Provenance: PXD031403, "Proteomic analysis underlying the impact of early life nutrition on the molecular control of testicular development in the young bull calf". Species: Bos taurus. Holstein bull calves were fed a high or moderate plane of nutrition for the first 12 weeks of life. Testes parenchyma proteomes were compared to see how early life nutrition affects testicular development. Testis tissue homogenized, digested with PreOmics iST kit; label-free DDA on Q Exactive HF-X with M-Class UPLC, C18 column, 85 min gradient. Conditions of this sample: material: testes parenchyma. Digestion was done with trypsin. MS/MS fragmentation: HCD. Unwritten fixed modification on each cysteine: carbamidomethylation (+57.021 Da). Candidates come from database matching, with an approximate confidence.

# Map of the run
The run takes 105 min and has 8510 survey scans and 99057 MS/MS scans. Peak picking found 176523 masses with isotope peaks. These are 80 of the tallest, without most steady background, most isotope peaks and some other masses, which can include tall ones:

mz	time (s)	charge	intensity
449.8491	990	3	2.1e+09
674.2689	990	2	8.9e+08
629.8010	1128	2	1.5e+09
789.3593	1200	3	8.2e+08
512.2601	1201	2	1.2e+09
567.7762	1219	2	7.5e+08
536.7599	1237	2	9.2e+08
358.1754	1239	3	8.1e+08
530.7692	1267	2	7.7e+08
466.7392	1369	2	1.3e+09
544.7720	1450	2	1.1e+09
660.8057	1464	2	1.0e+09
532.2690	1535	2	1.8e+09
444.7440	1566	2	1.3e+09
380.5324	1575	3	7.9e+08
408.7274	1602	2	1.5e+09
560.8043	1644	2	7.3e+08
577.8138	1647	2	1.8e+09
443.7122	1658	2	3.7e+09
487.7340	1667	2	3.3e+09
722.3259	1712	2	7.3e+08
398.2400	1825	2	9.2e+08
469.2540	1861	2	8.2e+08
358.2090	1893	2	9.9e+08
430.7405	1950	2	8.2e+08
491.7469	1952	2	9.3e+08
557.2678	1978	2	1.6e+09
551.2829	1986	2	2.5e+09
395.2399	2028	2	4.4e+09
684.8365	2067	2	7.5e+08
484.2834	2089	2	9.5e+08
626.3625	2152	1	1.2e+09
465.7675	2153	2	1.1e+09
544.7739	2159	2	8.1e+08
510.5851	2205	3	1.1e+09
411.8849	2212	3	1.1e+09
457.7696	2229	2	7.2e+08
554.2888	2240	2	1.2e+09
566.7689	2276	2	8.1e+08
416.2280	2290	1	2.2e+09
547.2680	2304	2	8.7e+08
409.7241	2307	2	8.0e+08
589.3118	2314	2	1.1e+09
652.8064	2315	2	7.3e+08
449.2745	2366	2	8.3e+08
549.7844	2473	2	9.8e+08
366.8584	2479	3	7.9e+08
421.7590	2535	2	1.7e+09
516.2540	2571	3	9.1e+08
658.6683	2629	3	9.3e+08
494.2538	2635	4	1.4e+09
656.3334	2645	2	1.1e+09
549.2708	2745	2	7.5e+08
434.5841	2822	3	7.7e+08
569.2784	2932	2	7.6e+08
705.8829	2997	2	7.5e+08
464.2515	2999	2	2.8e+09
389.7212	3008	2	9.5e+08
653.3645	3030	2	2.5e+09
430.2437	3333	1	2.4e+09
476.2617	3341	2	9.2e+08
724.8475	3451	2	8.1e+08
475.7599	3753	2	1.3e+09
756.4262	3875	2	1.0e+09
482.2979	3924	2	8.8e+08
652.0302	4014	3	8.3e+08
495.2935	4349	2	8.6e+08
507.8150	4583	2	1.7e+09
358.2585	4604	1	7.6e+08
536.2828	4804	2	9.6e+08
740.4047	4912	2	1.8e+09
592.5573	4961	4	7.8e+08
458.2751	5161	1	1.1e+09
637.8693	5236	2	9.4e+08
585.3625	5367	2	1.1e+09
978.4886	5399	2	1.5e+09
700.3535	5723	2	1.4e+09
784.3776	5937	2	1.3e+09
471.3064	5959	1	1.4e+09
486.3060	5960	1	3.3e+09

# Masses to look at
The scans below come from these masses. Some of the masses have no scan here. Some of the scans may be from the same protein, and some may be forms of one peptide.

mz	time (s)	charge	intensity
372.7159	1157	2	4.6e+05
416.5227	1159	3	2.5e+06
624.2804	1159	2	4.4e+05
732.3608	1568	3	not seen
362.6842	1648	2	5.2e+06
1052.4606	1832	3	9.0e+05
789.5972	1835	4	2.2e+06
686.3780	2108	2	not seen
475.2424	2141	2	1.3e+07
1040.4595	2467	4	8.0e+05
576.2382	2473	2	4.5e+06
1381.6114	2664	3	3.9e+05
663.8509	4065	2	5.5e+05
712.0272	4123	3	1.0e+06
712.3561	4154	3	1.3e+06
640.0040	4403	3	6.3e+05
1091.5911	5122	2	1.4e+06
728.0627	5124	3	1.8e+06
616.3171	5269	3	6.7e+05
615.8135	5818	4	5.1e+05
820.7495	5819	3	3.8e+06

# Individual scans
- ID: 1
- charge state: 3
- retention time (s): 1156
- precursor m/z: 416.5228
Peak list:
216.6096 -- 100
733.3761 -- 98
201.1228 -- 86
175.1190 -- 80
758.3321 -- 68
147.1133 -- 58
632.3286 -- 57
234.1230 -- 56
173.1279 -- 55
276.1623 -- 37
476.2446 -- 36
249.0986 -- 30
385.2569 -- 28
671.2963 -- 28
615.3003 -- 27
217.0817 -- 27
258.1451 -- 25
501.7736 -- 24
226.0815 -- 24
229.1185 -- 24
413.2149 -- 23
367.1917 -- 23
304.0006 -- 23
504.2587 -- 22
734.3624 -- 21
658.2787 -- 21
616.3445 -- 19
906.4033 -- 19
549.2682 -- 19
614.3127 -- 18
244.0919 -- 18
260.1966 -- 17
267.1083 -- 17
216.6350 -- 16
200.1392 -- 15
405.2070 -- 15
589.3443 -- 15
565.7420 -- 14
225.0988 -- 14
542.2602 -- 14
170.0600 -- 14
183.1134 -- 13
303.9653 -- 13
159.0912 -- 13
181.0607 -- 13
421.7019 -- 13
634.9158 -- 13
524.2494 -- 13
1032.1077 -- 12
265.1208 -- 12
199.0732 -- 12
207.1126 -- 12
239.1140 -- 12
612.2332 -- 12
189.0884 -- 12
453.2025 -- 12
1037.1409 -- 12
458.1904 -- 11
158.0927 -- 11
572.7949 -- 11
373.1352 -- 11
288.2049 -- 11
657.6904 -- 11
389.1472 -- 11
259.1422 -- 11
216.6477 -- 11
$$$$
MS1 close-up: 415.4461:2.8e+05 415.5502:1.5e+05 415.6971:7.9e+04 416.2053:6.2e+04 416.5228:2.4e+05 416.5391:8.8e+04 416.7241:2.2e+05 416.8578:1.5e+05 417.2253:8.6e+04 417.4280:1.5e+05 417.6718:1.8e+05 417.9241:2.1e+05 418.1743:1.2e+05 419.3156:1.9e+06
Assignment: VENFSEEHEK
Match confidence: 99%
Close rivals: none
Peaks accounted for: 201.1228 -> a2 | 758.3321 -> y6 | 147.1133 -> y1 | 671.2963 -> y5 | 258.1451 -> y2-H2O | 229.1185 -> b2 | 413.2149 -> y3 | 565.7420 -> y9-H2O²⁺ | 542.2602 -> y4 | 524.2494 -> y4-H2O | 207.1126 -> y3²⁺ | 453.2025 -> y7²⁺

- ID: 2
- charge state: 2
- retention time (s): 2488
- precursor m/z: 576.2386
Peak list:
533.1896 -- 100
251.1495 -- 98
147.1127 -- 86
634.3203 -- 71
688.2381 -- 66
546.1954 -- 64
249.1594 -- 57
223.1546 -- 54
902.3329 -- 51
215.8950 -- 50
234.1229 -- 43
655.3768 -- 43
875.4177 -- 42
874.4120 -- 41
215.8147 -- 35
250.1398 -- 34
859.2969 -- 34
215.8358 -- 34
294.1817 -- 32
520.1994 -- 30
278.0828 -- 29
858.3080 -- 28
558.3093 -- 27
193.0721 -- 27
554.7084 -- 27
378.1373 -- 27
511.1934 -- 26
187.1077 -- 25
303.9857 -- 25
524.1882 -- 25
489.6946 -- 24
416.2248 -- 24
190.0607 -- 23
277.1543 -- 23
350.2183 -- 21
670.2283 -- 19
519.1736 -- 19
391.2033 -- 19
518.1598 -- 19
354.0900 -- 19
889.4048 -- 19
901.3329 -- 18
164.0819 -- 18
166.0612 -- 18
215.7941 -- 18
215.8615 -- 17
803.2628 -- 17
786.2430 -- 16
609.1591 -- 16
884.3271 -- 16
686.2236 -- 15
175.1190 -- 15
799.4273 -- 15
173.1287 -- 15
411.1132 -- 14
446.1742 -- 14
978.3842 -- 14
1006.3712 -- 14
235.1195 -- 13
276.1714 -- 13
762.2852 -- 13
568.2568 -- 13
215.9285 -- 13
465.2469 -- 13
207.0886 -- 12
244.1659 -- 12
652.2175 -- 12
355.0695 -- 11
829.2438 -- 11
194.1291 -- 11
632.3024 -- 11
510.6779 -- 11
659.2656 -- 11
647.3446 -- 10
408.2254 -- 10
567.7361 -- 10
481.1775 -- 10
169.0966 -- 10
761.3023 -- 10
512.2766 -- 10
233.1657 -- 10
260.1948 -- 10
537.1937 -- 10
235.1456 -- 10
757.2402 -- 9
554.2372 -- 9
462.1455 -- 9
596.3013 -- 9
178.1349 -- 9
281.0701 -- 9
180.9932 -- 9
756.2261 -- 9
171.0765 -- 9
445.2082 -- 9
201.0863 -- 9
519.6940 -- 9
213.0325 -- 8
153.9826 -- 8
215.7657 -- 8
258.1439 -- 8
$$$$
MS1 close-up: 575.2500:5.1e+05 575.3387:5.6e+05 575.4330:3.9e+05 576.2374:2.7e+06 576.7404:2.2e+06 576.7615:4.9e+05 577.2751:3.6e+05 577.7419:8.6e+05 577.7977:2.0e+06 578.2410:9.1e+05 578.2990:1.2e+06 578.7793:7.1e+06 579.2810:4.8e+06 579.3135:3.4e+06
Assignment: no reliable match

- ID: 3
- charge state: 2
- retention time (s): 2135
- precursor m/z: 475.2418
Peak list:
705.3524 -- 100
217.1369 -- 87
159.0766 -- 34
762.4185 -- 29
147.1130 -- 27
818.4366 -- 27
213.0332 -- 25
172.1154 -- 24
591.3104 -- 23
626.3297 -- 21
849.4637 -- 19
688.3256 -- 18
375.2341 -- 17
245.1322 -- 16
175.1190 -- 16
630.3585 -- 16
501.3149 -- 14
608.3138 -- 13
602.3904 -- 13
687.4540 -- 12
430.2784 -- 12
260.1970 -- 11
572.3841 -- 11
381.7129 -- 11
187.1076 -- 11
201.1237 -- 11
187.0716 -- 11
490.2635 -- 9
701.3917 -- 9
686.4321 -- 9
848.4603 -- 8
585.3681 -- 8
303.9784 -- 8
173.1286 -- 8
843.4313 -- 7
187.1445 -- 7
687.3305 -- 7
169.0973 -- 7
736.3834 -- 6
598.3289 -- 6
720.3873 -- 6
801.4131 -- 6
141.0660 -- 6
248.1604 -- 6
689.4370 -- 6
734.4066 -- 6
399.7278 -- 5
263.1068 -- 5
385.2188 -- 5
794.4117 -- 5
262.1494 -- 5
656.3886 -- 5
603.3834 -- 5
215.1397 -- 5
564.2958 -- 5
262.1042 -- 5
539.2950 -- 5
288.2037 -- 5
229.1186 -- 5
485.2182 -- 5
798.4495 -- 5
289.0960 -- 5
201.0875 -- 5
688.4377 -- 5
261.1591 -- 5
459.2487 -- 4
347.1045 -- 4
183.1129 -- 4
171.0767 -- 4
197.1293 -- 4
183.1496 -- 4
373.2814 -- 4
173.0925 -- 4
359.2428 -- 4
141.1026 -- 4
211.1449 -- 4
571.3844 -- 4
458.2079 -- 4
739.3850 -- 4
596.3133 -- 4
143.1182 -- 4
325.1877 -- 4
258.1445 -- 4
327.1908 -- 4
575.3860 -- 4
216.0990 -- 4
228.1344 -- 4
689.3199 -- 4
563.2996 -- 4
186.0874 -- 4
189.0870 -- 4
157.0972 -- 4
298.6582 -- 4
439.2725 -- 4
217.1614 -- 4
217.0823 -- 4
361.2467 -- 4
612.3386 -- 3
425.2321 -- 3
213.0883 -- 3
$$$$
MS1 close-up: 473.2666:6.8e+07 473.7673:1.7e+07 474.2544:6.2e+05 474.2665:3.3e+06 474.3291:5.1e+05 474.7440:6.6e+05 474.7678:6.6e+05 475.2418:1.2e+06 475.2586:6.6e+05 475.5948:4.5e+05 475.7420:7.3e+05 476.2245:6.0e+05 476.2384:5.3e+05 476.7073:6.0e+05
Assignment: MLNTDLSR
Match confidence: 99%
Close rivals: none
Peaks accounted for: 705.3524 -> y6 | 217.1369 -> a2 | 818.4366 -> y7 | 591.3104 -> y5 | 688.3256 -> b6 | 375.2341 -> y3 | 245.1322 -> b2 | 175.1190 -> y1 | 490.2635 -> y4 | 801.4131 -> y7-NH3 | 262.1494 -> y2

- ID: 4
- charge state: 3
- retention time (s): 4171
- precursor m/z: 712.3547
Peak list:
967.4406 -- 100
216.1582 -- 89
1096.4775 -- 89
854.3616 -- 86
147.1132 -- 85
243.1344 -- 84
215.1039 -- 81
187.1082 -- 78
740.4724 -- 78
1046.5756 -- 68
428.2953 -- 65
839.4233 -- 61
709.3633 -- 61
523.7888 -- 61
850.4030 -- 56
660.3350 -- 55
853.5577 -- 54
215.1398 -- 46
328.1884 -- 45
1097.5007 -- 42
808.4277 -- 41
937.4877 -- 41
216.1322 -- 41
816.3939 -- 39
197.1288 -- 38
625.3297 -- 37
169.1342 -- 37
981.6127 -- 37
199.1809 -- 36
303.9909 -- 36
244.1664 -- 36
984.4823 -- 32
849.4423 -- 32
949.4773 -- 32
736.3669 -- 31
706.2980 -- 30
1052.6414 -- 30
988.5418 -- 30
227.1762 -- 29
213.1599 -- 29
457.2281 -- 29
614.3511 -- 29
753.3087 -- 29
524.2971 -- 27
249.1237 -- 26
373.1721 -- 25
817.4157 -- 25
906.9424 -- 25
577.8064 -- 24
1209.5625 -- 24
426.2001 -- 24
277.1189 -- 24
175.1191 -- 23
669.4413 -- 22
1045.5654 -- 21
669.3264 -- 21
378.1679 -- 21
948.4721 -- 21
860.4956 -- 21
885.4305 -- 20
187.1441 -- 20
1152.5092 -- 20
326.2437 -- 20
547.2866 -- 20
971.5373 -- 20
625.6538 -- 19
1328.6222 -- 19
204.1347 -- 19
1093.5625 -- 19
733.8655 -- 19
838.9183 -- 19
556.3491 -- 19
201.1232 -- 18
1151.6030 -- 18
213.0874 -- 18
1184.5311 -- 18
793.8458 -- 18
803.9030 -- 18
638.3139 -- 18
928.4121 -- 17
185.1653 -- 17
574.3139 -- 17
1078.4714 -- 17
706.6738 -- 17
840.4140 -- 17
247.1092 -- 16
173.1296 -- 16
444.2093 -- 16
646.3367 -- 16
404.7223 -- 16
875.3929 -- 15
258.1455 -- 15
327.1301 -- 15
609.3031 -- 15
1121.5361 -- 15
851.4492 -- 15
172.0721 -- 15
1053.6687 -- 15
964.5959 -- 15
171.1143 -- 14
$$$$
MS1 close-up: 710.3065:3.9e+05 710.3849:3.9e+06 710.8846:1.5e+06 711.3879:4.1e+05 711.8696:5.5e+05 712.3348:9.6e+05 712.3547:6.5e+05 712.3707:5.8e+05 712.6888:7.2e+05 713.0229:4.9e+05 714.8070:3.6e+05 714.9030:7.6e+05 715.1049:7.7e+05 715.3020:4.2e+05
Assignment: KYDYVFPEN(deam)GLVAYRDGK
Match confidence: 90%
Close rivals: none
Peaks accounted for: 147.1132 -> y1 | 187.1082 -> y2-NH3 | 709.3633 -> y6 | 660.3350 -> y12²⁺ | 808.4277 -> y7 | 816.3939 -> b6 | 457.2281 -> b7²⁺ | 277.1189 -> b4-NH3²⁺ | 669.3264 -> b5 | 547.2866 -> y10²⁺ | 204.1347 -> y2 | 1093.5625 -> y10 | 733.8655 -> y13²⁺ | 706.6738 -> precursor-NH3³⁺ | 404.7223 -> y7²⁺

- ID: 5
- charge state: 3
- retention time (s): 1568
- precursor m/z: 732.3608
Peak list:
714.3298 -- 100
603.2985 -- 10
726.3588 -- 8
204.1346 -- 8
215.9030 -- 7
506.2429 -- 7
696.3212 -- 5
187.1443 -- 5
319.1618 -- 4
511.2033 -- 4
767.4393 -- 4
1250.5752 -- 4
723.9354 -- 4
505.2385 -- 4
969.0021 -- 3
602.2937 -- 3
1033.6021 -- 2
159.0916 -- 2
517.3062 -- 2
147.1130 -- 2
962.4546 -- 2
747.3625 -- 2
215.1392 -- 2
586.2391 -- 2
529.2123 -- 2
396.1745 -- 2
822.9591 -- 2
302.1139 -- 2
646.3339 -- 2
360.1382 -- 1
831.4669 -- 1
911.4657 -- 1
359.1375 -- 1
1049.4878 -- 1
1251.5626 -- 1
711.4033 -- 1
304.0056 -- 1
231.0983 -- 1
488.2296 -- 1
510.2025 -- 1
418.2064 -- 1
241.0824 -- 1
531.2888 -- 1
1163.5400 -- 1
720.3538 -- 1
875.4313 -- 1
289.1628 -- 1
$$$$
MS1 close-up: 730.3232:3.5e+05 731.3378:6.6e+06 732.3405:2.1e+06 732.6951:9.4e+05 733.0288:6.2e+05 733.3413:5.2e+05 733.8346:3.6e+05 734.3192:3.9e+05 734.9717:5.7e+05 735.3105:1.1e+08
Assignment: EEDCQSPTSKPPKPEQPLK
Match confidence: 90%
Close rivals: none
Peaks accounted for: 726.3588 -> precursor-H2O³⁺ | 767.4393 -> y14²⁺ | 969.0021 -> y17²⁺ | 1033.6021 -> y9 | 517.3062 -> y9²⁺ | 147.1130 -> y1 | 822.9591 -> y15-NH3²⁺ | 646.3339 -> y17³⁺ | 831.4669 -> y15²⁺ | 711.4033 -> y6 | 231.0983 -> a2 | 241.0824 -> b2-H2O

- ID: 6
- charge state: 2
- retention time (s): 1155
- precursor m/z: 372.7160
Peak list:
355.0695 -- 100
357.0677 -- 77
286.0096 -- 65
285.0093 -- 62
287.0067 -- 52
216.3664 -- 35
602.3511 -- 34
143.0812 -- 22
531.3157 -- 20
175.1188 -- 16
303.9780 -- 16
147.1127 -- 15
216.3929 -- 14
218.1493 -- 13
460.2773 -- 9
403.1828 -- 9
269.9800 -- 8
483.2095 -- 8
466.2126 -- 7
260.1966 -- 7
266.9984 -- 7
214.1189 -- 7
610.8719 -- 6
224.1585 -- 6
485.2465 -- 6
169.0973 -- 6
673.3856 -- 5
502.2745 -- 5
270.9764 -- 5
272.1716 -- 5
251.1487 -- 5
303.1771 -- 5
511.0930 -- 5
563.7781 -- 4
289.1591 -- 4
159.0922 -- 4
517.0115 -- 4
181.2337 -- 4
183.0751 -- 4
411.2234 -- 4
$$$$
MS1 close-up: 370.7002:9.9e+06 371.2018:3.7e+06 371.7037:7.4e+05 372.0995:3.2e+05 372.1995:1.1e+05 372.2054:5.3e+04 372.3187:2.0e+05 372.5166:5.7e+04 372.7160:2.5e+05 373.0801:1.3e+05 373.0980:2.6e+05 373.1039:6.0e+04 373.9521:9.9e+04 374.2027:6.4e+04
Assignment: AAAALEAK
Match confidence: 99%
Close rivals: none
Peaks accounted for: 602.3511 -> y6 | 143.0812 -> b2 | 531.3157 -> y5 | 147.1127 -> y1 | 218.1493 -> y2 | 460.2773 -> y4 | 214.1189 -> b3 | 673.3856 -> y7

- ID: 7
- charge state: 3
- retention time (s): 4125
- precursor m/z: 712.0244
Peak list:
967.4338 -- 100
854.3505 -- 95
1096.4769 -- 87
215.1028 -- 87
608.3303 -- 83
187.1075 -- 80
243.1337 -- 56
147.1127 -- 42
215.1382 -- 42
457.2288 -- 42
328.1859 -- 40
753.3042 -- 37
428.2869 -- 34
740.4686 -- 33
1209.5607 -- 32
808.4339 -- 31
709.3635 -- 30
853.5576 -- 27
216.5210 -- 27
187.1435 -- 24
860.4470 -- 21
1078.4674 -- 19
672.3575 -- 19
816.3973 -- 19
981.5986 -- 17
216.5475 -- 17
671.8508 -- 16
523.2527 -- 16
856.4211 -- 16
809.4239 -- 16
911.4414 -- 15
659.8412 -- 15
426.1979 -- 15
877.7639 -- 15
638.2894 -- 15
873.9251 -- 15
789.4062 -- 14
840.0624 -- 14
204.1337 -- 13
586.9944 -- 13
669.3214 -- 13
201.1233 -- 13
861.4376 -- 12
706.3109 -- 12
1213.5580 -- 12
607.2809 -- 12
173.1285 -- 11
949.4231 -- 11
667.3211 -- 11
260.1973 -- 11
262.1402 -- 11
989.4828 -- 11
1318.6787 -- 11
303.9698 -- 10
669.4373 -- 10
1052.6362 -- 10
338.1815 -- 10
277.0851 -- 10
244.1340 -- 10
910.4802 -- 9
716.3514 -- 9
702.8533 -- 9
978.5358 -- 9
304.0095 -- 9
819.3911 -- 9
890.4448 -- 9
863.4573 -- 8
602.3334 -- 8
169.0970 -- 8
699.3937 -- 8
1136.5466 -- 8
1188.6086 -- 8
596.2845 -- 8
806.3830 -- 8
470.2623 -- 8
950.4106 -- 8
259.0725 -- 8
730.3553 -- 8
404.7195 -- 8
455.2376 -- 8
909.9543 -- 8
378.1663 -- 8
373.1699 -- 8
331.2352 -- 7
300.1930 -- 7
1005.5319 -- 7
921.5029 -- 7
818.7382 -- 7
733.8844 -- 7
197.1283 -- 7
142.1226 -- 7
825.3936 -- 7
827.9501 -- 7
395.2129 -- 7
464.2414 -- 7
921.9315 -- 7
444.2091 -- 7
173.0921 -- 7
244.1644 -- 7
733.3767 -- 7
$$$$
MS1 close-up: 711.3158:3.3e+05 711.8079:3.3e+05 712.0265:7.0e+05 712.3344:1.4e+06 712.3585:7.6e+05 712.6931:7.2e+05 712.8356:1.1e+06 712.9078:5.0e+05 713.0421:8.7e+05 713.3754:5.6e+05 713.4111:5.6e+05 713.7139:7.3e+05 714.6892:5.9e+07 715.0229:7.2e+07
Relative to scan 4, this peptide measures about 0.99 Da lighter. The peaks in common include that scan's b5, b6, b7²⁺, y1, y2, y6, y7 and y7²⁺. Shifted by that mass, divided by the ion's charge: that scan's y12²⁺ to 659.8412, y13²⁺ to 733.3767.
Assignment: KYDYVFPENGLVAYRDGK
Match confidence: 99%
Close rivals: none
Peaks accounted for: 187.1075 -> y2-NH3 | 147.1127 -> y1 | 457.2288 -> b7²⁺ | 808.4339 -> y7 | 709.3635 -> y6 | 816.3973 -> b6 | 659.8412 -> y12²⁺ | 204.1337 -> y2 | 669.3214 -> b5 | 1213.5580 -> b10 | 607.2809 -> b10²⁺ | 1318.6787 -> y12 | 978.5358 -> y9 | 404.7195 -> y7²⁺ | 733.8844 -> y13²⁺ 13C | 733.3767 -> y13²⁺
Another precursor seems to contribute: GDVTAQIALQPALK (2+, m/z 712.91): 260.1973 -> y2 | 331.2352 -> y3 | 373.1699 -> b4 | 428.2869 -> y4 | 444.2091 -> b5 | 740.4686 -> y7

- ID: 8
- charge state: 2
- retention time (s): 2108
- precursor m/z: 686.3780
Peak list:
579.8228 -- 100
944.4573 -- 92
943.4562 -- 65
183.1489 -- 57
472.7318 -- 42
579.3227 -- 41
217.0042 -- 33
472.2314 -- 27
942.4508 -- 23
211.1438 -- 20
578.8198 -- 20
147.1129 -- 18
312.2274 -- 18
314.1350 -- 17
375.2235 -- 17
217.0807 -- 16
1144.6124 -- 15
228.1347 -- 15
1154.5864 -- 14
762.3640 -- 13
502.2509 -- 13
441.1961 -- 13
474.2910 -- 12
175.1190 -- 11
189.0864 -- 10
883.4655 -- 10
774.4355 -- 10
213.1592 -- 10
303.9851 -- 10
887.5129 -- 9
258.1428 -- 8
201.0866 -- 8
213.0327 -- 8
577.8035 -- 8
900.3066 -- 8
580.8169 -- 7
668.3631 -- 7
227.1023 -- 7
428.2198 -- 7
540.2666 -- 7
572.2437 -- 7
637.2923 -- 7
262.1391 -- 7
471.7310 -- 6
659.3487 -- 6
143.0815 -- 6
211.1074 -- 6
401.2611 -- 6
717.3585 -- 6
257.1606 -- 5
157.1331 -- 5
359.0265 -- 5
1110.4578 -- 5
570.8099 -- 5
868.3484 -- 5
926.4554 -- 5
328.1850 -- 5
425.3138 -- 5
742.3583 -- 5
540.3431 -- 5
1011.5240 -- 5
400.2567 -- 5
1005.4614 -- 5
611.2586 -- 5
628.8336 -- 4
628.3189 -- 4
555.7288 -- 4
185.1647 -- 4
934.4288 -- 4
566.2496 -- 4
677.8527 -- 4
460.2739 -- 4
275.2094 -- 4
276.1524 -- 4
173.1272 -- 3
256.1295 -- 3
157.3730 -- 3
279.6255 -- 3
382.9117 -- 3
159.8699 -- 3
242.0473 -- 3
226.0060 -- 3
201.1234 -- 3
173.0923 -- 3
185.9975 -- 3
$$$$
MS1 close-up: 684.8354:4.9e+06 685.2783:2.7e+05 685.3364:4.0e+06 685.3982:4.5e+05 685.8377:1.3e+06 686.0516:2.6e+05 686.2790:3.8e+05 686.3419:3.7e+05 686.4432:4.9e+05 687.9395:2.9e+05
Assignment: VQEQLGDDVIKK
Match confidence: 30%
Close rivals: none
Peaks accounted for: 147.1129 -> y1 | 1144.6124 -> y10 | 228.1347 -> b2 | 774.4355 -> y7 | 887.5129 -> y8 | 211.1074 -> b2-NH3 | 628.3189 -> y11-NH3²⁺ | 677.8527 -> precursor-NH3²⁺ | 275.2094 -> y2

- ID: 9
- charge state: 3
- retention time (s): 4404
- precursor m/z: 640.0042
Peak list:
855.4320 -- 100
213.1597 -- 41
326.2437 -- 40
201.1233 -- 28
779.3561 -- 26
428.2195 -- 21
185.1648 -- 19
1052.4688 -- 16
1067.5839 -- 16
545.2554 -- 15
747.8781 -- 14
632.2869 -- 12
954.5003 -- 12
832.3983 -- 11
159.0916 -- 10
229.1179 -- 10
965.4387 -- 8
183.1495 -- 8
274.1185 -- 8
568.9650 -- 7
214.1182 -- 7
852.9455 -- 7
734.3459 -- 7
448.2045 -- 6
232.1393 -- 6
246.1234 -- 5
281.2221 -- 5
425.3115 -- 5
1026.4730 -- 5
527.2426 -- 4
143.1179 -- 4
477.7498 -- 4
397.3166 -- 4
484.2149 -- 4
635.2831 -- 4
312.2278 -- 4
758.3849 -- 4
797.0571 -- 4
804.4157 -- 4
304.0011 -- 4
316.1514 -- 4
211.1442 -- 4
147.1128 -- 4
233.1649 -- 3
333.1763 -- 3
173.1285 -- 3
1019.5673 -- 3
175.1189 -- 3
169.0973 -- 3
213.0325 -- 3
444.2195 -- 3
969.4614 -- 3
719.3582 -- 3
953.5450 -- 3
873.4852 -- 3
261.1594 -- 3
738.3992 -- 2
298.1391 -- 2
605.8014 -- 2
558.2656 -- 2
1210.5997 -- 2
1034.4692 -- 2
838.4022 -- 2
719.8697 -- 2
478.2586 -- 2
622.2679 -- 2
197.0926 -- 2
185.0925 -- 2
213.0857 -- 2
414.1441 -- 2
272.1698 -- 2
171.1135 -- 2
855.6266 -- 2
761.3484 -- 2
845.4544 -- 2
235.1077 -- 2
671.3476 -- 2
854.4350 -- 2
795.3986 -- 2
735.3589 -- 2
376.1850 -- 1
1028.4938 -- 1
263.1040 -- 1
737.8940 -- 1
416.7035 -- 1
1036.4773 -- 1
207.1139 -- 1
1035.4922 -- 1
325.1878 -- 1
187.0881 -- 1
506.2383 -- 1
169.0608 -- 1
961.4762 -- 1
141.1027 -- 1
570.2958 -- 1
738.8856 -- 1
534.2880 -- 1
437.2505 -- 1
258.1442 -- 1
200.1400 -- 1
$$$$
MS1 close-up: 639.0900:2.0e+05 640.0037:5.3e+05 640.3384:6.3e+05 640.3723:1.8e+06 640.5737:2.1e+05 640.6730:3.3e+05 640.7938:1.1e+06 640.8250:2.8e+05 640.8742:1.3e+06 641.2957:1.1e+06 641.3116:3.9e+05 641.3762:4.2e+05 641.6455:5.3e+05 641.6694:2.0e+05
Assignment: unidentified

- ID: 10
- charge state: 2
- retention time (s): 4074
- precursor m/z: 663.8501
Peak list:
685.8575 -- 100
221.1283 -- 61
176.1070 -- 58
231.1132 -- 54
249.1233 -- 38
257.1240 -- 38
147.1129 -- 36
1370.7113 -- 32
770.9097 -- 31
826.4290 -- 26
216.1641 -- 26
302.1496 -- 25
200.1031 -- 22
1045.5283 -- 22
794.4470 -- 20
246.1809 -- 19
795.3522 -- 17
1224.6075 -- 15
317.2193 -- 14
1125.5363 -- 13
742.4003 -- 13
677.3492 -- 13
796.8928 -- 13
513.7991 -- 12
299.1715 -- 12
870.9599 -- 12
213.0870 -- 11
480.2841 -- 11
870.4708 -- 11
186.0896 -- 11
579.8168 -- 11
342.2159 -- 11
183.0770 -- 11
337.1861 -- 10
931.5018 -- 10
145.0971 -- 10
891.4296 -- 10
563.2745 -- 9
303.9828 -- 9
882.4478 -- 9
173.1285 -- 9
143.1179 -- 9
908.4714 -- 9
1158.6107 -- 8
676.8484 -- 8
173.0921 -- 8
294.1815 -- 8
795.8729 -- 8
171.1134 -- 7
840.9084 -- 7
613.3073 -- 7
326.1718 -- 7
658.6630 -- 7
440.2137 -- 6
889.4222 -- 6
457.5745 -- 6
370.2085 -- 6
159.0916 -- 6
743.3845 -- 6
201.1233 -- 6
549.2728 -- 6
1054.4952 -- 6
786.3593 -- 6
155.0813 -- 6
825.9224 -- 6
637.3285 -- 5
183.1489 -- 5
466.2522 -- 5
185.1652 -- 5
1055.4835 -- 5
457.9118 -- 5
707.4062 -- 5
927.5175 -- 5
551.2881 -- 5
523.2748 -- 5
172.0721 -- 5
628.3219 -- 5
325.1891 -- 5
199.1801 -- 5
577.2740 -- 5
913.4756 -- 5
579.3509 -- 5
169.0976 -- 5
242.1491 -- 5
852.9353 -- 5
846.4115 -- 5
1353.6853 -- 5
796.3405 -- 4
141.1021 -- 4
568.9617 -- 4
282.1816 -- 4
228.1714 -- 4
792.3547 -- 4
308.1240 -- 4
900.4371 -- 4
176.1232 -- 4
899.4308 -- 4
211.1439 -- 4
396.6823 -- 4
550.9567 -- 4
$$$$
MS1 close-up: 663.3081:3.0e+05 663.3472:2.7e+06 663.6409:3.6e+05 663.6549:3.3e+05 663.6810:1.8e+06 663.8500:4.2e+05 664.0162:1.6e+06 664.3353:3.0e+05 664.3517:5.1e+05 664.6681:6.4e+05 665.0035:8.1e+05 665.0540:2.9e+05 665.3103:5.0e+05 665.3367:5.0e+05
Assignment: APIYFSTGLTEK
Match confidence: 90%
Close rivals: none
Peaks accounted for: 147.1129 -> y1 | 1045.5283 -> y9 | 579.8168 -> y10²⁺ | 882.4478 -> y8 | 1158.6107 -> y10 | 628.3219 -> y11²⁺ | 169.0976 -> b2 | 141.1021 -> a2 | 282.1816 -> b3
Another precursor seems to contribute: FTAQGLPDLNHSQVYAVK (3+, m/z 663.35): 246.1809 -> y2 | 249.1233 -> b2 | 317.2193 -> y3 | 480.2841 -> y4 | 579.3509 -> y5 | 707.4062 -> y6 | 794.4470 -> y7 | 931.5018 -> y8 | 1370.7113 -> y12

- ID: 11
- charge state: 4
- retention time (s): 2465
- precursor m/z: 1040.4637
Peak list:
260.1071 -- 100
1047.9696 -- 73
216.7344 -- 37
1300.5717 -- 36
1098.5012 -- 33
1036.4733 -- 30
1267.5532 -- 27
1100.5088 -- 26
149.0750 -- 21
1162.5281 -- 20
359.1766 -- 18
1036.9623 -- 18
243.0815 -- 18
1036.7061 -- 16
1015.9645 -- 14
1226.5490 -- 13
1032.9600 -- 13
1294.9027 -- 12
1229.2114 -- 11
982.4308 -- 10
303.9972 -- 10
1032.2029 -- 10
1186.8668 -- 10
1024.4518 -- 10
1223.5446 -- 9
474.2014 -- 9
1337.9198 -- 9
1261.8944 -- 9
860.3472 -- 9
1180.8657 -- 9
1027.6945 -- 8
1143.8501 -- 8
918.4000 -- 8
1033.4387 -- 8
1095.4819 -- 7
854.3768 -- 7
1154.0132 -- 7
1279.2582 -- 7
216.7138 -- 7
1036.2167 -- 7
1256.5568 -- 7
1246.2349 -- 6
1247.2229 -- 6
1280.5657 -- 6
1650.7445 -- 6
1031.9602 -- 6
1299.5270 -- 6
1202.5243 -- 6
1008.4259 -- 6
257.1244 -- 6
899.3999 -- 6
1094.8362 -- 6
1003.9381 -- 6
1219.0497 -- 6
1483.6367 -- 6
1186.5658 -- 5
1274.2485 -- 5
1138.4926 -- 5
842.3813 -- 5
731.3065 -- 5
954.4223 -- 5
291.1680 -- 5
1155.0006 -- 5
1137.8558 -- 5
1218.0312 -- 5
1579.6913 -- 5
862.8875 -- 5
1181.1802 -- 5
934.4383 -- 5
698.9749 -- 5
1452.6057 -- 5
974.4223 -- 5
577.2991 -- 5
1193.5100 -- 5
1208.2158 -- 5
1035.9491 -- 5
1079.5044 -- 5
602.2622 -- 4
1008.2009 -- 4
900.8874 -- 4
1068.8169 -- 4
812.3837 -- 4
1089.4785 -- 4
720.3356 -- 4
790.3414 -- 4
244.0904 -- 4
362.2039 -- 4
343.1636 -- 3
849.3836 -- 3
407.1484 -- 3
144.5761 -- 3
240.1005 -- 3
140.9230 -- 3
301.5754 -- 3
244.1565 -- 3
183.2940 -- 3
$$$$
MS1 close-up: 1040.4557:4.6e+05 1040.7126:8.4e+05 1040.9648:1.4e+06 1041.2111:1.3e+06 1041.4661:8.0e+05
Assignment: MQVDQEEPHVEEQQQQTPAENRVESEEM(ox)ETSQAGSK
Match confidence: 99%
Close rivals: none
Peaks accounted for: 260.1071 -> b2 | 1047.9696 -> y19²⁺ | 1300.5717 -> y34³⁺ | 1098.5012 -> y20²⁺ | 1036.4733 -> precursor-NH3⁴⁺ 13C | 1267.5532 -> y33³⁺ | 1100.5088 -> y29³⁺ | 1162.5281 -> y21²⁺ | 359.1766 -> b3 | 243.0815 -> b2-NH3 | 1015.9645 -> y19-CH4SO²⁺ | 1226.5490 -> y22²⁺ | 1032.9600 -> b17²⁺ | 1229.2114 -> y32³⁺ | 982.4308 -> b16²⁺ | 1024.4518 -> b17-NH3²⁺ | 474.2014 -> b4 | 860.3472 -> b7 | 918.4000 -> b15²⁺ | 854.3768 -> b14²⁺ | 1154.0132 -> y21-NH3²⁺ | 1036.2167 -> precursor-NH3⁴⁺ | 1299.5270 -> y12 | 257.1244 -> int QQ | 899.3999 -> y16²⁺ | 1483.6367 -> y26²⁺ | 842.3813 -> y15²⁺ | 731.3065 -> b6 | 954.4223 -> y9 | 291.1680 -> y3 | 1218.0312 -> y22-NH3²⁺ | 1579.6913 -> b13 | 698.9749 -> y19³⁺ | 577.2991 -> y6 | 1193.5100 -> b10 | 1035.9491 -> precursor-H2O⁴⁺ | 602.2622 -> b5 | 1089.4785 -> y20-H2O²⁺ | 720.3356 -> int PHVEEQ | 790.3414 -> b13²⁺ | 362.2039 -> y4 | 343.1636 -> int QVD

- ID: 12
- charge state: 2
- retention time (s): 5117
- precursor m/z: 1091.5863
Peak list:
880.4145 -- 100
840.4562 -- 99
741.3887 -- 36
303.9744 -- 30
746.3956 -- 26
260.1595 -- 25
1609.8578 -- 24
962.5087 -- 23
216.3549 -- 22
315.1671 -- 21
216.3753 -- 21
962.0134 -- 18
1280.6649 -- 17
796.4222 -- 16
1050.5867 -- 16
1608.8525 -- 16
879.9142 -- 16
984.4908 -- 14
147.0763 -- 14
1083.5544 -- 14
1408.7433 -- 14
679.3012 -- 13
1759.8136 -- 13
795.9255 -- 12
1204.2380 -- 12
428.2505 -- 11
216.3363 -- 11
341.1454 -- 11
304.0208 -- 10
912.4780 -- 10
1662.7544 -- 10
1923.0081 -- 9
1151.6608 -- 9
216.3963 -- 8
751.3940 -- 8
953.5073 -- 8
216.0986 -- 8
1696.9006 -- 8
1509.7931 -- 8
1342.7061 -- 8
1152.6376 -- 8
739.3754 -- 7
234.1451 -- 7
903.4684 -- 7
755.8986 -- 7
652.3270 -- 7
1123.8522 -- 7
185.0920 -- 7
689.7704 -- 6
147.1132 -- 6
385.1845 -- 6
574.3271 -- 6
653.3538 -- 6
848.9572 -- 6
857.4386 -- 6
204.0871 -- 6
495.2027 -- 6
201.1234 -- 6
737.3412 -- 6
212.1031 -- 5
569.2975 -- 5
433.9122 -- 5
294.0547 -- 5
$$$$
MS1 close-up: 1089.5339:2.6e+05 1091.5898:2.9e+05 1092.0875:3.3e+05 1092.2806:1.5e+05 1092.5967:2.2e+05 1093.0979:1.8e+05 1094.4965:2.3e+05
Assignment: VALRGEDVPLTEQTVSQVLQ
Match confidence: 99%
Close rivals: none
Peaks accounted for: 840.4562 -> b8 | 741.3887 -> b7 | 746.3956 -> b14-H2O²⁺ | 260.1595 -> y2 | 1609.8578 -> b15 13C | 962.5087 -> b18²⁺ 13C | 315.1671 -> int VSQ | 962.0134 -> b18²⁺ | 1280.6649 -> b12 | 796.4222 -> b15-NH3²⁺ | 1050.5867 -> b10 | 1608.8525 -> b15 | 147.0763 -> y1 | 1408.7433 -> b13 | 795.9255 -> b15-H2O²⁺ | 428.2505 -> int SQVL | 912.4780 -> b17²⁺ | 1923.0081 -> b18 | 953.5073 -> b18-NH3²⁺ | 216.0986 -> int SQ | 1509.7931 -> b14 | 1342.7061 -> y12 | 903.4684 -> b17-H2O²⁺ | 574.3271 -> y5 | 201.1234 -> int TV

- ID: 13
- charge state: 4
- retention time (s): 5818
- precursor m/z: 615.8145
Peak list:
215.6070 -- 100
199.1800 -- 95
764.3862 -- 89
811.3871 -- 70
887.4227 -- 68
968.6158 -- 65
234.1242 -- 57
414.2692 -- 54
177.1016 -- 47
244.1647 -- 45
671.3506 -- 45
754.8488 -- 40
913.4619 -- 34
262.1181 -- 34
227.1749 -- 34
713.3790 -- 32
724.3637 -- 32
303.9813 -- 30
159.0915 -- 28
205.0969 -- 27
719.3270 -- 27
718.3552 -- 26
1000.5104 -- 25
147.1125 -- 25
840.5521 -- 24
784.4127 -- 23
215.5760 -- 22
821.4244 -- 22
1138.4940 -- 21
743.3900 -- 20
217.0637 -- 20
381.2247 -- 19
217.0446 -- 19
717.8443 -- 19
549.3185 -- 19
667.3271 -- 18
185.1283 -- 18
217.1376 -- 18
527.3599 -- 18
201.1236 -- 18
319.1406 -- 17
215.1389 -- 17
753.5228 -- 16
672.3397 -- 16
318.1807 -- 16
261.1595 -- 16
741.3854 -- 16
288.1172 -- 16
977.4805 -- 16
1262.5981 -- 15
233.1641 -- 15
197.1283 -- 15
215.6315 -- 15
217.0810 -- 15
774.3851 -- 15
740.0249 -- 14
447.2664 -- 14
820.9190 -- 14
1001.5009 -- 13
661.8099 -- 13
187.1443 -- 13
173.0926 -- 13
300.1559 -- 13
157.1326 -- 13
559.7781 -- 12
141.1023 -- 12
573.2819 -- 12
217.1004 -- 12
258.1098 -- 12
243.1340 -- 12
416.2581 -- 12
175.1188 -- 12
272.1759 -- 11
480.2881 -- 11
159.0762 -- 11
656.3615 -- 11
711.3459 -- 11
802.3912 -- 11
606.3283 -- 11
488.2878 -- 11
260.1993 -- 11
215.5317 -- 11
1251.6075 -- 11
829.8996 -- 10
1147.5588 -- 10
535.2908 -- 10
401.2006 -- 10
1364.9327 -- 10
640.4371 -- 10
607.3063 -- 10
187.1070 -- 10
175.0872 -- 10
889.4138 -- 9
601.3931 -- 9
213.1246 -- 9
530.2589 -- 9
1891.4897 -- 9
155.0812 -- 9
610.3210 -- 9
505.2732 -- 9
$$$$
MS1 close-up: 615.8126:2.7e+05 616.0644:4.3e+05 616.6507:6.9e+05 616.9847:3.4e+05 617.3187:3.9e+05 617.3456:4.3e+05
Assignment: KIEIGDGAELTADFLYDEVHPK
Match confidence: 99%
Close rivals: none
Peaks accounted for: 887.4227 -> y7 | 244.1647 -> y2 | 913.4619 -> b9 | 713.3790 -> b7 | 724.3637 -> y6 | 1000.5104 -> y8 | 147.1125 -> y1 | 784.4127 -> b8 | 381.2247 -> y3 | 717.8443 -> y12²⁺ | 667.3271 -> y11²⁺ | 1262.5981 -> y10 | 774.3851 -> y13²⁺ | 480.2881 -> y4 | 656.3615 -> b6 | 829.8996 -> y14-H2O²⁺ | 1147.5588 -> y9 | 505.2732 -> b10-NH3²⁺

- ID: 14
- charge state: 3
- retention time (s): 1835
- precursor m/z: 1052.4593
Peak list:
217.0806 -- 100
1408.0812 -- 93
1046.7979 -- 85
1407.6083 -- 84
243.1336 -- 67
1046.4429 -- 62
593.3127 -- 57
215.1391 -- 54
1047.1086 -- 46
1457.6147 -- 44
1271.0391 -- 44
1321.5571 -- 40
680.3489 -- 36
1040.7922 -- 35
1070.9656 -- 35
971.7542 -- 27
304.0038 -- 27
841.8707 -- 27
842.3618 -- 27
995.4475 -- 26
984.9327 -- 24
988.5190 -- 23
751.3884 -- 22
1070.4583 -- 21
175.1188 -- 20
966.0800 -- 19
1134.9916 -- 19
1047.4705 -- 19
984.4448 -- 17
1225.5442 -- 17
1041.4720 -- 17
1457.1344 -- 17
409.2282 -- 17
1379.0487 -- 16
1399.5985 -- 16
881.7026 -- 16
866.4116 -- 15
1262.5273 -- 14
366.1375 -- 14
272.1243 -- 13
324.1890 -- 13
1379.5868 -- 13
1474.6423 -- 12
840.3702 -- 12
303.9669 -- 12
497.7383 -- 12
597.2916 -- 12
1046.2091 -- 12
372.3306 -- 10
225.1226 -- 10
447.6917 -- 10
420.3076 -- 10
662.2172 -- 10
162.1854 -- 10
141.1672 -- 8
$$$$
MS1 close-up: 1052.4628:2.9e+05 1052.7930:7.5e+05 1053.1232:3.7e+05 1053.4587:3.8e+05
Assignment: ELVGDTGSQEGDREPSGSETEEDASPSPHR
Match confidence: 99%
Close rivals: none
Peaks accounted for: 217.0806 -> int DT | 1046.7979 -> precursor-NH3³⁺ | 1407.6083 -> y27²⁺ | 243.1336 -> b2 | 1046.4429 -> precursor-H2O³⁺ | 593.3127 -> y5 | 215.1391 -> a2 | 1271.0391 -> y24²⁺ | 1321.5571 -> y25²⁺ | 680.3489 -> y6 | 1070.9656 -> y20²⁺ 13C | 971.7542 -> y28³⁺ | 841.8707 -> y16²⁺ | 995.4475 -> y9 | 751.3884 -> y7 | 1070.4583 -> y20²⁺ | 175.1188 -> y1 | 1134.9916 -> y21²⁺ | 984.4448 -> y18²⁺ | 1225.5442 -> y11 | 1457.1344 -> y28²⁺ | 409.2282 -> y3 | 866.4116 -> y8 | 1262.5273 -> y24-NH3²⁺ | 272.1243 -> int VGD | 324.1890 -> b3-H2O | 597.2916 -> b6-H2O | 225.1226 -> b2-H2O

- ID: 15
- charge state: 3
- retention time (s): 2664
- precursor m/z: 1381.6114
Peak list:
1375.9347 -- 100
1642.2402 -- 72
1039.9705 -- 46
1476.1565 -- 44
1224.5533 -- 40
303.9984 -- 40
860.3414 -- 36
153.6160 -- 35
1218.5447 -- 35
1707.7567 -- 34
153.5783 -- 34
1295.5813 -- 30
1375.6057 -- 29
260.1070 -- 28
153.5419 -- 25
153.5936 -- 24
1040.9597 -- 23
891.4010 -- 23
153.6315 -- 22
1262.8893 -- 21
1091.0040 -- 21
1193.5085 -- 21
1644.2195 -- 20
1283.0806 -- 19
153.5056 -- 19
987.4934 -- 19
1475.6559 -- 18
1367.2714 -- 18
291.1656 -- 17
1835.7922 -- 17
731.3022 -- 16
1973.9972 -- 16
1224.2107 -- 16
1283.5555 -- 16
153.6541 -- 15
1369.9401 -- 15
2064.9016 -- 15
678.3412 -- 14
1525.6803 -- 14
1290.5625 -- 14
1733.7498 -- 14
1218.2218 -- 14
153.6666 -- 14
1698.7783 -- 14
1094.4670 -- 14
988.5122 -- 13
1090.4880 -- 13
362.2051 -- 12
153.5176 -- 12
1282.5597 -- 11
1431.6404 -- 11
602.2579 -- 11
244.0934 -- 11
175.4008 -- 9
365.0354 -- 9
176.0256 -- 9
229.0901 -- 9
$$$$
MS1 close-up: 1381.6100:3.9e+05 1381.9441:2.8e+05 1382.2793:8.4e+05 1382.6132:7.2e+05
Compared with scan 11, the neutral mass is about 16.01 Da lighter. Recurring here: scan 11's b2, b5, b6, b7, b10, y3 and y4. Shifted by that mass, divided by the ion's charge: scan 11's y16²⁺ to 891.4010, y19²⁺ to 1039.9705, y20²⁺ to 1090.4880, y22²⁺ to 1218.5447, y26²⁺ to 1475.6559.
Assignment: MQVDQEEPHVEEQQQQTPAENRVESEEMETSQAGSK
Match confidence: 90%
Close rivals: none
Peaks accounted for: 1375.9347 -> precursor-NH3³⁺ | 1642.2402 -> y29²⁺ | 1039.9705 -> y19²⁺ | 1476.1565 -> y26²⁺ 13C | 860.3414 -> b7 | 1218.5447 -> y22²⁺ | 1707.7567 -> b14 | 1375.6057 -> precursor-H2O³⁺ | 260.1070 -> b2 | 891.4010 -> y16²⁺ | 1193.5085 -> b10 | 1475.6559 -> y26²⁺ | 291.1656 -> y3 | 1835.7922 -> b15 | 731.3022 -> b6 | 1283.5555 -> y12 | 2064.9016 -> b17 | 678.3412 -> y7 | 1094.4670 -> b9 | 1090.4880 -> y20²⁺ | 362.2051 -> y4 | 1282.5597 -> y23²⁺ | 602.2579 -> b5 | 244.0934 -> int DQ

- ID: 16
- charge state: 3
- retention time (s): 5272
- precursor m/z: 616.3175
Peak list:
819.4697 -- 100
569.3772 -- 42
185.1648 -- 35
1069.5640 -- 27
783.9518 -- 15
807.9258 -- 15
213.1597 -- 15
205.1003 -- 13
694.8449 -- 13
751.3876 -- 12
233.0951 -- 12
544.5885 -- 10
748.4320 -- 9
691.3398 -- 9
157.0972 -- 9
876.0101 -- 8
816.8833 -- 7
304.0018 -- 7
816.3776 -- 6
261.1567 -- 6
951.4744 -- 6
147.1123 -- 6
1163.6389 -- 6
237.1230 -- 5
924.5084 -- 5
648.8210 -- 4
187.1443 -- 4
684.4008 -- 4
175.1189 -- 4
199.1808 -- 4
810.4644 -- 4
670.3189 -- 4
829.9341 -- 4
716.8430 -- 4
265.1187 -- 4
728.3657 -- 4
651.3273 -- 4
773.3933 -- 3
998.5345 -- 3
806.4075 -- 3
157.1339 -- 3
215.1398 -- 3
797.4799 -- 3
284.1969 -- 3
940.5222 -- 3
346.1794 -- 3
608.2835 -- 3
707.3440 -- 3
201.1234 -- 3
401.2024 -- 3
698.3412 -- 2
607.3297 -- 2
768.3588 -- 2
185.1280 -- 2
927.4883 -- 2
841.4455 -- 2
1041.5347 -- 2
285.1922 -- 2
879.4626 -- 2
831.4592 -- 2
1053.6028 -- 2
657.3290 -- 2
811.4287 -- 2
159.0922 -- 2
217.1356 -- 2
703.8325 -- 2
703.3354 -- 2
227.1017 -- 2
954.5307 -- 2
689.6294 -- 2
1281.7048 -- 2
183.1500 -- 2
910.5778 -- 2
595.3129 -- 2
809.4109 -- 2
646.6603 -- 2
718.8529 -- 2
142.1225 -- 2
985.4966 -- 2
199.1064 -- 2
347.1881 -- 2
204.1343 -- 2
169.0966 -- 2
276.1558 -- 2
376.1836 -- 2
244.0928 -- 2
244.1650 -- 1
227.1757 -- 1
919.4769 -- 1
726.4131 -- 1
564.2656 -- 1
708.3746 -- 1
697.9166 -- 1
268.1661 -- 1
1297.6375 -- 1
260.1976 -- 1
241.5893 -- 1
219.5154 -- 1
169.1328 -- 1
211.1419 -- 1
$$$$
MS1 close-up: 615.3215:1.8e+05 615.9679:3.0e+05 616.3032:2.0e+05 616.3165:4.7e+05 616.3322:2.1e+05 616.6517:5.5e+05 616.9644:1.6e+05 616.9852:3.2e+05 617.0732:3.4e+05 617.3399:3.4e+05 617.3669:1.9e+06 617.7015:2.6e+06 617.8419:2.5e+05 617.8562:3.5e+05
Assignment: TMIISPERLDPFADGGK
Match confidence: 99%
Close rivals: none
Peaks accounted for: 807.9258 -> y15²⁺ | 205.1003 -> a2 | 694.8449 -> y13²⁺ | 751.3876 -> y14²⁺ | 233.0951 -> b2 | 691.3398 -> y7 | 261.1567 -> y3 | 147.1123 -> y1 | 651.3273 -> y12²⁺ | 346.1794 -> b3 | 204.1343 -> y2 | 376.1836 -> y4

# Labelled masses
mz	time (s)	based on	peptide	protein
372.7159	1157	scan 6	AAAALEAK	RPL4
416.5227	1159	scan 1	VENFSEEHEK	WAPL
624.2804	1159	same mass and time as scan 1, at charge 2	VENFSEEHEK	WAPL
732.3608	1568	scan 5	EEDCQSPTSKPPKPEQPLK	EIF4B
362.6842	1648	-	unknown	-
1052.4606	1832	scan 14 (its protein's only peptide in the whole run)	ELVGDTGSQEGDREPSGSETEEDASPSPHR	Small integral membrane protein 13 (A0AAA9S7W9) (rests on one peptide)
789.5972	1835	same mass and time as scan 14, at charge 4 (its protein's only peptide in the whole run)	ELVGDTGSQEGDREPSGSETEEDASPSPHR	Small integral membrane protein 13 (A0AAA9S7W9) (rests on one peptide)
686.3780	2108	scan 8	VQEQLGDDVIKK (only a guess)	PMM2, if the peptide is right
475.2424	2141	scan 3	MLNTDLSR	RPL4
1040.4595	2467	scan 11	MQVDQEEPHVEEQQQQTPAENRVESEEM(ox)ETSQAGSK	HSPA4
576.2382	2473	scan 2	unknown	-
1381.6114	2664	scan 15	MQVDQEEPHVEEQQQQTPAENRVESEEMETSQAGSK	HSPA4
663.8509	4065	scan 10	APIYFSTGLTEK	INTS11
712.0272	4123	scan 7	KYDYVFPENGLVAYRDGK	PMM2
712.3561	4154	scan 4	KYDYVFPEN(deam)GLVAYRDGK	PMM2
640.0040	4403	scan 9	unknown	-
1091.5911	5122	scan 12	VALRGEDVPLTEQTVSQVLQ	COPZ1
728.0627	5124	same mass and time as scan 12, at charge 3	VALRGEDVPLTEQTVSQVLQ	COPZ1
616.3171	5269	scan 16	TMIISPERLDPFADGGK	SF3B1
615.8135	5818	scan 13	KIEIGDGAELTADFLYDEVHPK	TWF2
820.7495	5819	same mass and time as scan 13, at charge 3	KIEIGDGAELTADFLYDEVHPK	TWF2

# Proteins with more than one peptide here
- Scans 3 and 6: 2 peptides of Large ribosomal subunit protein uL4 (RPL4, Q58DW0). These scans cover residues 284-291 and 354-361 of its 422 residues.